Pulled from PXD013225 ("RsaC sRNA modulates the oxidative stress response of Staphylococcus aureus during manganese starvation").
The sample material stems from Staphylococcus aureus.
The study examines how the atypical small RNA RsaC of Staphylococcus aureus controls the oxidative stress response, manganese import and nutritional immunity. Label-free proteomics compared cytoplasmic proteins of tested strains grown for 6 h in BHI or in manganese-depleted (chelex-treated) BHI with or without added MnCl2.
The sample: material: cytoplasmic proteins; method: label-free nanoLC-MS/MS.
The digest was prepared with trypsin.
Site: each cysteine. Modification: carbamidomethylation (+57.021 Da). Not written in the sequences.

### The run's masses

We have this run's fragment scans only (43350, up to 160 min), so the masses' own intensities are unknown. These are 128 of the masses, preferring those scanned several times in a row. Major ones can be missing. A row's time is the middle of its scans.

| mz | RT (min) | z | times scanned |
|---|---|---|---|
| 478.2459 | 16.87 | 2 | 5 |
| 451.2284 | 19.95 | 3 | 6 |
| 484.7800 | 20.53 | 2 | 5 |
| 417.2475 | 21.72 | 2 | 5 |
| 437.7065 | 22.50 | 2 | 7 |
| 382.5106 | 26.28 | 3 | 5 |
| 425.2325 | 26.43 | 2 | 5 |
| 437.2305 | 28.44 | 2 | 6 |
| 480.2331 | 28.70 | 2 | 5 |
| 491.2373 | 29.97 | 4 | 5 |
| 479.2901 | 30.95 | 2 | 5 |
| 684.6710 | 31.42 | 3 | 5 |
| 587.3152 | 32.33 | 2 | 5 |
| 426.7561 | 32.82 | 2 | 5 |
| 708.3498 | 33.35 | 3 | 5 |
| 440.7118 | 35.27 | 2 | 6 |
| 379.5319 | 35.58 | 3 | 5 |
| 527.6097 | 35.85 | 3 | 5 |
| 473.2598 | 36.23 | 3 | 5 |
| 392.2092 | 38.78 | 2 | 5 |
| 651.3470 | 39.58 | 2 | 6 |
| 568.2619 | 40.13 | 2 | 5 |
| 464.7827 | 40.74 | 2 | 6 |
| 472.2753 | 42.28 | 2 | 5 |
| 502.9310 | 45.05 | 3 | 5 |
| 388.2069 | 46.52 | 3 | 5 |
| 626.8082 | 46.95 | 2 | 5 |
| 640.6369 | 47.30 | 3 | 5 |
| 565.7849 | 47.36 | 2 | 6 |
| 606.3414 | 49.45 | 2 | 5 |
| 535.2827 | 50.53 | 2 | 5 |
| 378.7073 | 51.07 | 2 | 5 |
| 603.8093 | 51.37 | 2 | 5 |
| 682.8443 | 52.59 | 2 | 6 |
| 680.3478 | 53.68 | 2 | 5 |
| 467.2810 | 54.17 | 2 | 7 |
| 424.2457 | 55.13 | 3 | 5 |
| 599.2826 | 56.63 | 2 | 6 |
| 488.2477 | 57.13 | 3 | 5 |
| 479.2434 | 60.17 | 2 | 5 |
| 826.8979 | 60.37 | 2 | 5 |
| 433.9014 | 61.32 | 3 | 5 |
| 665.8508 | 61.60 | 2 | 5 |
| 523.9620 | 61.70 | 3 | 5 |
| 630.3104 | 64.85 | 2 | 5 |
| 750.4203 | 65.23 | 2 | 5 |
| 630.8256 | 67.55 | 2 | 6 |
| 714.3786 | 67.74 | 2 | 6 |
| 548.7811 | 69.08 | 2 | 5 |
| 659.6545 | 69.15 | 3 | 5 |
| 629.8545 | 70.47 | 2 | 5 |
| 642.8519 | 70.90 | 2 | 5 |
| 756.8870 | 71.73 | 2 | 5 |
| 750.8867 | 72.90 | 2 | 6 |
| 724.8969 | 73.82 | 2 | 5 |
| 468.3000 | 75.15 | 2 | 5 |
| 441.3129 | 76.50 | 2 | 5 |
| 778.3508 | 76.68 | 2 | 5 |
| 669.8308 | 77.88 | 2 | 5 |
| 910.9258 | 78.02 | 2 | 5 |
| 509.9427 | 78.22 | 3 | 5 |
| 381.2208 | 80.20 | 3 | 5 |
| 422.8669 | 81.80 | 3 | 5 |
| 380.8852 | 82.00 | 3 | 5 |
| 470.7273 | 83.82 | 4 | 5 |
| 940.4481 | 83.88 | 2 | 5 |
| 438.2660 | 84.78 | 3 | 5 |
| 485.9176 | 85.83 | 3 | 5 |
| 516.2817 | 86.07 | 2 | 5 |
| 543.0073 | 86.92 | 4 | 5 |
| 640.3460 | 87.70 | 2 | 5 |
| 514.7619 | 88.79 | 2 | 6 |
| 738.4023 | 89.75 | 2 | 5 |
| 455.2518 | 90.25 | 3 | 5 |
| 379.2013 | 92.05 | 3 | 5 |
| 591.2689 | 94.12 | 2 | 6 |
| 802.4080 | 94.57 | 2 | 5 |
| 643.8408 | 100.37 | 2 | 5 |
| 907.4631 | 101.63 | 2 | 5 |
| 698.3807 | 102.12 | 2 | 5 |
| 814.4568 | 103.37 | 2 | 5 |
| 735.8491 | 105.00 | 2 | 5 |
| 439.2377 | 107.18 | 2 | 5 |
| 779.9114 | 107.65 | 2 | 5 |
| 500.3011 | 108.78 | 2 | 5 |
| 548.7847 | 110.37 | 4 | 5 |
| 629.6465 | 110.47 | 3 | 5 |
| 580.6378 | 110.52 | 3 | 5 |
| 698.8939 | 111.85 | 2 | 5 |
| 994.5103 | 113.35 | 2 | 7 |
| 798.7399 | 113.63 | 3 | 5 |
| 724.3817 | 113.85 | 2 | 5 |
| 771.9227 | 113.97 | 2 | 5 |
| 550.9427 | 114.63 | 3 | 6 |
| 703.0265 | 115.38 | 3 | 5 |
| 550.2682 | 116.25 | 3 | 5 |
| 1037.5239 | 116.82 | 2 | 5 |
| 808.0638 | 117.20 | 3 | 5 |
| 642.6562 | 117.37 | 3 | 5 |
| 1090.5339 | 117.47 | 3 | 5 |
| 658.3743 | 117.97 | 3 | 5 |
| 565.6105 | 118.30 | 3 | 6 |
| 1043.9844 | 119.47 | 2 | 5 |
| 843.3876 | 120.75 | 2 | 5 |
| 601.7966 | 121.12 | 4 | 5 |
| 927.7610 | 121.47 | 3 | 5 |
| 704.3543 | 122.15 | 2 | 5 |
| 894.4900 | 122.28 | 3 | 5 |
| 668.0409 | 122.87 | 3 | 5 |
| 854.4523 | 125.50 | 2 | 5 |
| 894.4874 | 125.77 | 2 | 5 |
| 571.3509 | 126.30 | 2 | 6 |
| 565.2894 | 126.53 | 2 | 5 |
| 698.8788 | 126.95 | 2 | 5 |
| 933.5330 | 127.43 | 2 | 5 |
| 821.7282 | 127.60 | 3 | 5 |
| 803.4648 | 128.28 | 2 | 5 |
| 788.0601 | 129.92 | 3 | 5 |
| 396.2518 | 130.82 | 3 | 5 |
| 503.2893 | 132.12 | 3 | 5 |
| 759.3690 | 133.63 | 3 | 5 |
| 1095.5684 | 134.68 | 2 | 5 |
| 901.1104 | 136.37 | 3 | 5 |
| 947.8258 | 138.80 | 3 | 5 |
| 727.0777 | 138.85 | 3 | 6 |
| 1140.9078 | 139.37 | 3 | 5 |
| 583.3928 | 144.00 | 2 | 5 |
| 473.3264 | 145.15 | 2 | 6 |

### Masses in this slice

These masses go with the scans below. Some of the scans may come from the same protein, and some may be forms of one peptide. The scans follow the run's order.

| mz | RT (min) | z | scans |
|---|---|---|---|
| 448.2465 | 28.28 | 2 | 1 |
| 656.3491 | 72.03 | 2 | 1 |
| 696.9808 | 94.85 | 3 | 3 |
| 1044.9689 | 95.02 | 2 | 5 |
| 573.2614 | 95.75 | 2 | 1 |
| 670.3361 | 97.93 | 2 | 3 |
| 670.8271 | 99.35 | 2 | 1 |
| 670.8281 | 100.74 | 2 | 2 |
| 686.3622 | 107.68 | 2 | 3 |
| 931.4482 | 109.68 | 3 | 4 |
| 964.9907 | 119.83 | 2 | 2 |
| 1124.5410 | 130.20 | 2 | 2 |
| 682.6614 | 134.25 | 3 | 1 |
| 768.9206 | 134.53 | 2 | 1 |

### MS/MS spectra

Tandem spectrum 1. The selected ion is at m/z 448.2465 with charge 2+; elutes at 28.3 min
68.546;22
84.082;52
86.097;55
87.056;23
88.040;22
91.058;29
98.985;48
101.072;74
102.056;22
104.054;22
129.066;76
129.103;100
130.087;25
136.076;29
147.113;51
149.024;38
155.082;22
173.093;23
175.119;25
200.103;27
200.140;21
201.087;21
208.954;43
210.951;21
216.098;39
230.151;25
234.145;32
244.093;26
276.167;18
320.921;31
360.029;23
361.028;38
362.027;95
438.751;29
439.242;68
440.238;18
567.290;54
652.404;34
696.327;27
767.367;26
Identified fragments: none
Matches: no confident match

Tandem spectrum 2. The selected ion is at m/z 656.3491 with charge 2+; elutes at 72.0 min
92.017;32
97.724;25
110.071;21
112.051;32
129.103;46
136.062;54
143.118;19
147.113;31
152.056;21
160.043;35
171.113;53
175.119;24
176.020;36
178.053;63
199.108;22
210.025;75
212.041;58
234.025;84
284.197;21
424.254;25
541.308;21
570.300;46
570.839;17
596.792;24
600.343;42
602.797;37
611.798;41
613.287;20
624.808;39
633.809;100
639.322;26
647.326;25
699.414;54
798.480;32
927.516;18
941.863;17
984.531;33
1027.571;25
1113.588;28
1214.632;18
Identified fragments:
ion	m/z
y1 +R	175.119
y6	600.343
y7 +V	699.414
y8 +V	798.480
y9 +E	927.516
y10 +G	984.531
y11 +E	1113.588
y12 +T	1214.632
b2 +PT	199.108
b6	613.287
a2	171.113
Matches:
1. PTEGEVVSPIAGR: confident, 99%

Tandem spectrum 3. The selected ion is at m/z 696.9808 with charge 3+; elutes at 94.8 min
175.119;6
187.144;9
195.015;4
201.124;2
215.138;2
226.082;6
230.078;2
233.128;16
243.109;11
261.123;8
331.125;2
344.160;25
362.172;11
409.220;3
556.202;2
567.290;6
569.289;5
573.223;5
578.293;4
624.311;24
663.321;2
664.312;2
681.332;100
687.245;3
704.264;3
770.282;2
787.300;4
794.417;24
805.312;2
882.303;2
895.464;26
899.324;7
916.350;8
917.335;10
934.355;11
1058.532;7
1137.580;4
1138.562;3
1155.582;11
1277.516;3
Identified fragments:
ion	m/z
y1 +R	175.119
y3 +YA	409.220
y5 +GT	567.290
y6 +G	624.311
y7 +G	681.332
y8 +I	794.417
y9 +T	895.464
y10 +Y	1058.532
y11 +P	1155.582
y11^2	578.293
b2 +NQ	243.109
b3 +T	344.160
b5 +ND	573.223
b6 +M	704.264
b7 +T	805.312
b8 +E	934.355
y7-H2O	663.321
y7-NH3	664.312
y11-H2O	1137.580
y11-NH3	1138.562
y11-H2O^2	569.289
b2-NH3	226.082
b5-NH3	556.202
b6-NH3	687.245
b7-H2O	787.300
b8-H2O	916.350
b8-NH3	917.335
b11-H2O	1277.516
TI-CO internal	187.144
TI internal	215.138
ND internal	230.078
PY-CO internal	233.128
PY internal	261.123
TND internal	331.125
PYT internal	362.172
Matches:
1. NQTNDMTEPYTIGGGTYAR: confident, 99%

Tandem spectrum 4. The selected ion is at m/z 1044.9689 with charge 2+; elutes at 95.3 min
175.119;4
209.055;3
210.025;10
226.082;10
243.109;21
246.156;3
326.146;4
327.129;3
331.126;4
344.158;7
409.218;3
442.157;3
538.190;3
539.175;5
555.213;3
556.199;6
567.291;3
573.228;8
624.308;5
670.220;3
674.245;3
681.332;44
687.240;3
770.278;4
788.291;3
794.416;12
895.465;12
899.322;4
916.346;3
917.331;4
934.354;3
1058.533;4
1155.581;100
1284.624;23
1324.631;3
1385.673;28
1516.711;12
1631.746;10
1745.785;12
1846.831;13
Same neutral mass as scan 3, at another charge. The peaks in common include scan 3's y3, y5, y6, y7, y8, y9, y10 and y11.
Identified fragments:
ion	m/z
y1 +R	175.119
y2 +A	246.156
y3 +Y	409.218
y5 +GT	567.291
y6 +G	624.308
y7 +G	681.332
y8 +I	794.416
y9 +T	895.465
y10 +Y	1058.533
y11 +P	1155.581
y12 +E	1284.624
y13 +T	1385.673
y14 +M	1516.711
y15 +D	1631.746
y16 +N	1745.785
y17 +T	1846.831
b2 +NQ	243.109
b3 +T	344.158
b5 +ND	573.228
b8 +MTE	934.354
b2-NH3	226.082
b3-H2O	326.146
b3-NH3	327.129
b5-H2O	555.213
b5-NH3	556.199
b6-NH3	687.240
b7-NH3	788.291
b8-H2O	916.346
b8-NH3	917.331
TND internal	331.126
Matches:
1. NQTNDMTEPYTIGGGTYAR: confident, 99%

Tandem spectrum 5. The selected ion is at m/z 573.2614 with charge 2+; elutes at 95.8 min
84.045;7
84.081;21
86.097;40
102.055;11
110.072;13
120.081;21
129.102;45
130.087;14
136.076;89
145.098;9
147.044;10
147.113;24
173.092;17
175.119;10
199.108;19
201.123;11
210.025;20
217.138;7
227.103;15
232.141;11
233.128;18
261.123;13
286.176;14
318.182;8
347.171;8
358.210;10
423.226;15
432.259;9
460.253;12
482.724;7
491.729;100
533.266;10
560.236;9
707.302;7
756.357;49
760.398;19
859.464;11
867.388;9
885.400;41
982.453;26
Identified fragments:
ion	m/z
y1 +K	147.113
y3 +FE	423.226
y6 +GFE	756.357
y7 +E	885.400
y8 +P	982.453
y8^2	491.729
b2 +YP	261.123
y1-H2O	129.102
y1-NH3	130.087
y7-H2O	867.388
y8-H2O^2	482.724
a2	233.128
PE-CO internal	199.108
PE internal	227.103
PEGFE internal	560.236
PEGFEF internal	707.302
immonium E-H2O	84.045
immonium K-NH3	84.081
immonium E	102.055
immonium F	120.081
immonium Y	136.076
Matches:
1. YPEGFEFEK: confident, 99%

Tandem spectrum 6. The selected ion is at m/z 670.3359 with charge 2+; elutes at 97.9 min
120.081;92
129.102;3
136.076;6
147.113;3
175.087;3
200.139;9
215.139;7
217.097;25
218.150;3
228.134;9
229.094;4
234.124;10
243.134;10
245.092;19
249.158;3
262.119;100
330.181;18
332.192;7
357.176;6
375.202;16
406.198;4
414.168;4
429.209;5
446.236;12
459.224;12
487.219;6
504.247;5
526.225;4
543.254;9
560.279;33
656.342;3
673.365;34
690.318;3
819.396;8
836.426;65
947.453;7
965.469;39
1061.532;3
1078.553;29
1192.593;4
Identified fragments:
ion	m/z
y1 +K	147.113
y2 +A	218.150
y3 +N	332.192
y4 +N	446.236
y5 +N	560.279
y6 +I	673.365
y7 +Y	836.426
y8 +E	965.469
y9 +L	1078.553
y10 +N	1192.593
b2 +FN	262.119
b3 +L	375.202
b4 +E	504.247
y1-H2O	129.102
y2-H2O	200.139
y4-NH3	429.209
y5-NH3	543.254
y6-NH3	656.342
y7-NH3	819.396
y8-H2O	947.453
y9-NH3	1061.532
b2-NH3	245.092
b4-NH3	487.219
a2	234.124
LE-CO internal	215.139
NL internal	228.134
NN internal	229.094
LE internal	243.134
NLE internal	357.176
LEY internal	406.198
immonium F	120.081
immonium Y	136.076
Matches:
1. FNLEYINNNAK: confident, 99%

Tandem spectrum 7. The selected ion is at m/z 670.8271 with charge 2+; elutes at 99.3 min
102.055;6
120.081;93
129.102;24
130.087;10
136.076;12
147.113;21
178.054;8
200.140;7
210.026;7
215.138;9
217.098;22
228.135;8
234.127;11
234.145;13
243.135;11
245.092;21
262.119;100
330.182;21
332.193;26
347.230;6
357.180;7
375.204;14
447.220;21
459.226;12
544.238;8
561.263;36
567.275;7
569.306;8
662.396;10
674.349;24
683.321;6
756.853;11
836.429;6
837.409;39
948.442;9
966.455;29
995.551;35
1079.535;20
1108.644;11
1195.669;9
Against scan 6, the neutral mass is about 0.98 Da heavier. The peaks in common include scan 6's b2, b3, y1 and y3. Moved by the same mass: scan 6's y4 to 447.220, y5 to 561.263, y6 to 674.349, y7 to 837.409, y8 to 966.455.
Identified fragments:
ion	m/z
y1 +K	147.113
y3 +NA	332.193
y4 +N(deam)	447.220
y5 +N	561.263
y6 +I	674.349
y7 +Y	837.409
y8 +E	966.455
y9 +L	1079.535
b2 +FN	262.119
b3 +L	375.204
y1-H2O	129.102
y1-NH3	130.087
y2-H2O	200.140
y5-NH3	544.238
y8-H2O	948.442
b2-NH3	245.092
LE-CO internal	215.138
NL internal	228.135
LE internal	243.135
NLE internal	357.180
immonium E	102.055
immonium F	120.081
immonium Y	136.076
Matches:
1. FNLEYINN(deam)NAK: probable, 95%

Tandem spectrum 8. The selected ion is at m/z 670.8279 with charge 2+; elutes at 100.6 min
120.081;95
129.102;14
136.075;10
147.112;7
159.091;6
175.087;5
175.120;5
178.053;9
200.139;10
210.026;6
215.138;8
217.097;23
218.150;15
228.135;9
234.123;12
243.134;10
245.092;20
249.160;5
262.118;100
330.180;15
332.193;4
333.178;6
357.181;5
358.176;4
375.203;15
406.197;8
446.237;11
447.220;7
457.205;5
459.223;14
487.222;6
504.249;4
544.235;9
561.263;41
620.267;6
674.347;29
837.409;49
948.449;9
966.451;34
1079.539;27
The same precursor as scan 7. A modification may sit on another residue here, which would move the fragments between the two sites. Recurring here: that scan's b3, y1, y4, y5, y6, y7, y8 and y9.
Identified fragments:
ion	m/z
y1 +K	147.112
y2 +A	218.150
y3 +N(deam)	333.178
y4 +N	447.220
y5 +N	561.263
y6 +I	674.347
y7 +Y	837.409
y8 +E	966.451
y9 +L	1079.539
b2 +FN	262.118
b3 +L	375.203
b4 +E	504.249
y1-H2O	129.102
y2-H2O	200.139
y5-NH3	544.235
y8-H2O	948.449
b2-NH3	245.092
b3-NH3	358.176
b4-NH3	487.222
a2	234.123
LE-CO internal	215.138
NL internal	228.135
LE internal	243.134
LEY internal	406.197
INNN(deam) internal	457.205
immonium F	120.081
immonium Y	136.075
Matches:
1. FNLEYINNN(deam)AK: possible, 60%
2. FNLEYINN(deam)NAK: unlikely, 25%
3. FNLEYIN(deam)NNAK: unlikely, 10%
The peaks do not settle the modification site.

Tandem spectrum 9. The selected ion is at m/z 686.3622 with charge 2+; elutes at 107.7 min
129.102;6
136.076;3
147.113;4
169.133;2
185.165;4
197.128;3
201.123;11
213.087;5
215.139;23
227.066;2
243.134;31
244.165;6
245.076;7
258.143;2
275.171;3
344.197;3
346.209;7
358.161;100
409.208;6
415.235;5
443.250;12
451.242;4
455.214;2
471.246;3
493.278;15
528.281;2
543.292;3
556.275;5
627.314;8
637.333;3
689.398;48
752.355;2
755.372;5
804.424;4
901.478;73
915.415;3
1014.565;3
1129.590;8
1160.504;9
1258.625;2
Identified fragments:
ion	m/z
y1 +K	147.113
y2 +Q	275.171
y3 +A	346.209
y4 +F	493.278
y6 +PV	689.398
y7 +D	804.424
y8 +P	901.478
y8^2	451.242
y9 +I	1014.565
y10 +D	1129.590
y11 +E	1258.625
b2 +IE	243.134
b3 +D	358.161
b4 +I	471.246
y1-H2O	129.102
y2-NH3	258.143
a2	215.139
a4	443.250
PV-CO internal	169.133
PV internal	197.128
PD internal	213.087
ED-H2O internal	227.066
ED internal	245.076
PVF internal	344.197
PDPV internal	409.208
PVFA internal	415.235
EDIP internal	455.214
PVFAQ internal	543.292
PDPVF internal	556.275
PDPVFA internal	627.314
Matches:
1. IEDIPDPVFAQK: confident, 99%
Looks chimeric with: VLGGMYDGIEYR [z=2] - y5 637.333, y6 752.355, y7 915.415, y10 1160.504

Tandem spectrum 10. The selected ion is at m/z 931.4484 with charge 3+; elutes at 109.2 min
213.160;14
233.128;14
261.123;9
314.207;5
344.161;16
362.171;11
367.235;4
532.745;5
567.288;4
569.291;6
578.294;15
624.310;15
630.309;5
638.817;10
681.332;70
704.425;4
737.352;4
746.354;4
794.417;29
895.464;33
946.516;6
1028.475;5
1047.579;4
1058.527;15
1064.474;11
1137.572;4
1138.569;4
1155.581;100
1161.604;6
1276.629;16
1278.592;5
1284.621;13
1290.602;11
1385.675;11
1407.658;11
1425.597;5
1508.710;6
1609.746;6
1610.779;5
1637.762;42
Compared with scan 4, the neutral mass is about 703.40 Da heavier. The peaks in common include that scan's y6, y7, y8, y9, y10, y11, y12 and y13. Shifted by that mass: that scan's b2 to 946.516 (b8 here), b5 to 1276.629 (b11 here), b8 to 1637.762 (b14 here).
Identified fragments:
ion	m/z
y5	567.288
y6 +G	624.310
y7 +G	681.332
y8 +I	794.417
y9 +T	895.464
y10 +Y	1058.527
y11 +P	1155.581
y11^2	578.294
y12 +E	1284.621
y13 +T	1385.675
y23^2	1290.602
b2 +LV	213.160
b3 +T	314.207
b8	946.516
b10 +TN	1161.604
b11 +D	1276.629
b11^2	638.817
b12 +M	1407.658
b13 +T	1508.710
b14 +E	1637.762
y11-H2O	1137.572
y11-H2O^2	569.291
b4-H2O	367.235
b11-NH3^2	630.309
b13-NH3^2	746.354
PY-CO internal	233.128
PY internal	261.123
PYT-H2O internal	344.161
PYT internal	362.171
y11-H2O 13C	1138.569
Matches:
1. LVTAYRNQTNDMTEPYTIGGGTYAR: confident, 99%

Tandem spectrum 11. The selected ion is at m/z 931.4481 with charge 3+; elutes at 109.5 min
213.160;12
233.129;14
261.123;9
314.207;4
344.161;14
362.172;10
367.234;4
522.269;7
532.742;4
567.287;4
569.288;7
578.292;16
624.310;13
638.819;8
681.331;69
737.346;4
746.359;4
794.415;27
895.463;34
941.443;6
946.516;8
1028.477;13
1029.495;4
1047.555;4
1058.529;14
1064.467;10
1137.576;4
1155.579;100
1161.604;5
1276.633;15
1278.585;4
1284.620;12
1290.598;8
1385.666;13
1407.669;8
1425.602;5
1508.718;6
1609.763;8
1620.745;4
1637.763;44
The same precursor as scan 10 and at about the same time. Recurring here: scan 10's y8, y9, y10, y11, y11^2, y12, y13 and y23^2.
Identified fragments:
ion	m/z
y5	567.287
y6 +G	624.310
y7 +G	681.331
y8 +I	794.415
y9 +T	895.463
y10 +Y	1058.529
y11 +P	1155.579
y11^2	578.292
y12 +E	1284.620
y13 +T	1385.666
y23^2	1290.598
b2 +LV	213.160
b3 +T	314.207
b8	946.516
b9 +T	1047.555
b10 +N	1161.604
b11 +D	1276.633
b11^2	638.819
b12 +M	1407.669
b13 +T	1508.718
b14 +E	1637.763
y11-H2O	1137.576
y11-H2O^2	569.288
b4-H2O	367.234
b13-NH3^2	746.359
b14-NH3	1620.745
a14	1609.763
PY-CO internal	233.129
PY internal	261.123
PYT-H2O internal	344.161
PYT internal	362.172
Matches:
1. LVTAYRNQTNDMTEPYTIGGGTYAR: confident, 99%

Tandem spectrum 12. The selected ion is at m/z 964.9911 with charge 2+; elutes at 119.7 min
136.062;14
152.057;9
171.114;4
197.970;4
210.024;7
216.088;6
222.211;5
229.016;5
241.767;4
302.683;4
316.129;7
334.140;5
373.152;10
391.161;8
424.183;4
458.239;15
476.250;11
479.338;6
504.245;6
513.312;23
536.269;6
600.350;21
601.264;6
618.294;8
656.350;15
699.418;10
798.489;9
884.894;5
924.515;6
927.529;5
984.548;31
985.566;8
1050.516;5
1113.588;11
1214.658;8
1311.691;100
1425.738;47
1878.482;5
Compared with scan 2, this peptide measures about 617.28 Da heavier. The peaks in common include that scan's y6, y7, y8, y9, y10, y11 and y12.
Identified fragments:
ion	m/z
y5	513.312
y6 +S	600.350
y7 +V	699.418
y8 +V	798.489
y9 +E	927.529
y10 +G	984.548
y11 +E	1113.588
y12 +T	1214.658
y13 +P	1311.691
y13^2	656.350
y14 +N	1425.738
b3 +EGF	334.140
b4 +G	391.161
b5 +I	504.245
b6 +N	618.294
b3-H2O	316.129
b4-H2O	373.152
b6-NH3	601.264
a5	476.250
GI internal	171.114
Matches:
1. EGFGINPTEGEVVSPIAGR: confident, 99%

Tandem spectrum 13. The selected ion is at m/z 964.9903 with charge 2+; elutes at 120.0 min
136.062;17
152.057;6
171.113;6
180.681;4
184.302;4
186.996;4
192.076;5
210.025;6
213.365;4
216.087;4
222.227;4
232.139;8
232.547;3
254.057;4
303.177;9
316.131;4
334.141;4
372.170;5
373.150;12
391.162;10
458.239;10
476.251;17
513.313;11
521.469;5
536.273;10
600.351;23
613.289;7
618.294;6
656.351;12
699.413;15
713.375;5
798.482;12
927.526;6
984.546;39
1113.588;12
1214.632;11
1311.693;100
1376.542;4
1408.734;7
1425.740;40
Same precursor as scan 12 and at about the same time. Recurring here: scan 12's y8, y9, y10, y11, y12, y13, y13^2 and y14.
Identified fragments:
ion	m/z
y2 +GR	232.139
y3 +A	303.177
y5 +PI	513.313
y6 +S	600.351
y7 +V	699.413
y8 +V	798.482
y9 +E	927.526
y10 +G	984.546
y11 +E	1113.588
y12 +T	1214.632
y13 +P	1311.693
y13^2	656.351
y14 +N	1425.740
y14^2	713.375
b3 +EGF	334.141
b4 +G	391.162
b6 +IN	618.294
y14-NH3	1408.734
b3-H2O	316.131
b4-H2O	373.150
GI internal	171.113
Matches:
1. EGFGINPTEGEVVSPIAGR: confident, 99%

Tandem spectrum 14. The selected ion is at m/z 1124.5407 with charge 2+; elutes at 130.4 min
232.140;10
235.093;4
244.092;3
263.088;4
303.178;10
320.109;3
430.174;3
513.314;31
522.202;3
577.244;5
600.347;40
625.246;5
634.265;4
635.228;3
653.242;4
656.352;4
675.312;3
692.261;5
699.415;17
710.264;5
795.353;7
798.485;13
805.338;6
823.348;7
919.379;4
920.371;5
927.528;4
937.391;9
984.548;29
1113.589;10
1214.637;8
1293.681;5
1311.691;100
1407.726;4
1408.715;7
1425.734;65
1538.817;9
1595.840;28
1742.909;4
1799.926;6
Compared with scan 12, the neutral mass is about 319.10 Da heavier. The peaks in common include that scan's y8, y9, y10, y11, y12, y13, y13^2 and y14. Shifted by that mass: scan 12's b3 to 653.242 (b6 here), b4 to 710.264 (b7 here), b5 to 823.348 (b8 here), b6 to 937.391 (b9 here).
Identified fragments:
ion	m/z
y2 +GR	232.140
y3 +A	303.178
y5 +PI	513.314
y6 +S	600.347
y7 +V	699.415
y8 +V	798.485
y9 +E	927.528
y10 +G	984.548
y11 +E	1113.589
y12 +T	1214.637
y13 +P	1311.691
y13^2	656.352
y14 +N	1425.734
y15 +I	1538.817
y16 +G	1595.840
y17 +F	1742.909
y18 +G	1799.926
b2 +MM	263.088
b3 +G	320.109
b6 +EGF	653.242
b7 +G	710.264
b8 +I	823.348
b9 +N	937.391
y13-H2O	1293.681
y14-H2O	1407.726
y14-NH3	1408.715
b6-H2O	635.228
b8-H2O	805.338
b9-H2O	919.379
b9-NH3	920.371
a2	235.093
a6	625.246
a8	795.353
GEG internal	244.092
Matches:
1. MMGEGFGINPTEGEVVSPIAGR: confident, 99%

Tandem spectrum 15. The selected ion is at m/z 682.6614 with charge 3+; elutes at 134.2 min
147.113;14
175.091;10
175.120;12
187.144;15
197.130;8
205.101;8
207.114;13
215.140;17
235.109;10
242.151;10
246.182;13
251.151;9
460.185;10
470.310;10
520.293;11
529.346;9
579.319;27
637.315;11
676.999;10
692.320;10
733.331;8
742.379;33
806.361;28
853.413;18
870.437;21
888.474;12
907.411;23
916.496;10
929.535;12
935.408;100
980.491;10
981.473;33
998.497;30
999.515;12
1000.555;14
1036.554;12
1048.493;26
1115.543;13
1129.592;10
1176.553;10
Identified fragments:
ion	m/z
y1 +K	147.113
y2 +V	246.182
y5 +GFE	579.319
y6 +Y	742.379
y7 +Q	870.437
y8 +Q	998.497
b6	692.320
b7 +N	806.361
b8 +E	935.408
b9 +I	1048.493
b10 +Q	1176.553
y7-NH3	853.413
y8-H2O	980.491
y8-NH3	981.473
a2	175.091
a8	907.411
IQ internal	242.151
Matches:
1. AMDRFANEIQQYGFEVK: confident, 99%

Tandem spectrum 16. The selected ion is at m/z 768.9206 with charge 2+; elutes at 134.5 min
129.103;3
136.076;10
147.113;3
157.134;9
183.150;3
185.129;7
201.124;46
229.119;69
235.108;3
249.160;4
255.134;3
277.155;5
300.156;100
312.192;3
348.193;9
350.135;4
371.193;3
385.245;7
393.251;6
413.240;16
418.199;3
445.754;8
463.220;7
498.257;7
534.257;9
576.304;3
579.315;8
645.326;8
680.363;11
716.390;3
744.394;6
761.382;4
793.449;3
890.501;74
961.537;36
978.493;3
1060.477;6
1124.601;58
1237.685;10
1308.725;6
Identified fragments:
ion	m/z
y1 +K	147.113
y3 +FV	393.251
y5 +GE	579.315
y6 +T	680.363
y7 +L	793.449
y8 +P	890.501
y8^2	445.754
y9 +A	961.537
y10 +Y	1124.601
y11 +I	1237.685
y12 +A	1308.725
b2 +DI	229.119
b3 +A	300.156
b4 +I	413.240
b5 +Y	576.304
b7 +AP	744.394
y1-H2O	129.103
a2	201.124
a4	385.245
IA-CO internal	157.134
IA internal	185.129
YA internal	235.108
IY-CO internal	249.160
IY internal	277.155
PLT internal	312.192
AIY internal	348.193
PLTGE internal	498.257
PLTGEF internal	645.326
immonium Y	136.076
Matches:
1. DIAIYAPLTGEFVK: confident, 99%

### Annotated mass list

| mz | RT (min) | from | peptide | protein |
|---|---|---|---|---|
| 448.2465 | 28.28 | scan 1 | unknown | - |
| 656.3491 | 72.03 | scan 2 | PTEGEVVSPIAGR | crr |
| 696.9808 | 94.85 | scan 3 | NQTNDMTEPYTIGGGTYAR | SAV1751 |
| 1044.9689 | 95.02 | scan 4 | NQTNDMTEPYTIGGGTYAR | SAV1751 |
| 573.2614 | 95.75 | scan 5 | YPEGFEFEK | SAV1751 |
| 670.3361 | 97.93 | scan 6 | FNLEYINNNAK | crr |
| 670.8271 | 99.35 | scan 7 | FNLEYINN(deam)NAK | crr |
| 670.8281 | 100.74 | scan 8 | FNLEYINNN(deam)AK (site uncertain) | crr |
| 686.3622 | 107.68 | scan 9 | IEDIPDPVFAQK | crr |
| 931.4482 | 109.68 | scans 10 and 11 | LVTAYRNQTNDMTEPYTIGGGTYAR | SAV1751 |
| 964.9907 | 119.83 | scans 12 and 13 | EGFGINPTEGEVVSPIAGR | crr |
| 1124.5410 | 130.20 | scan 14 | MMGEGFGINPTEGEVVSPIAGR | crr |
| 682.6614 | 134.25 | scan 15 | AMDRFANEIQQYGFEVK | SAV1751 |
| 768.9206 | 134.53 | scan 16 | DIAIYAPLTGEFVK | crr |

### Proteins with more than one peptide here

- Scans 2, 6, 7, 8, 9, 12, 13, 14 and 16: 6 peptides of PTS system glucose-specific EIIA component (crr, Q93P61). These scans cover residues 15-62 and 118-128 of its 166 residues.
- Scans 3, 4, 5, 10, 11 and 15: 4 peptides of Putative dipeptidase SAV1751 (SAV1751, Q7A2R1). These scans cover residues 351-376 and 396-420 of its 469 residues.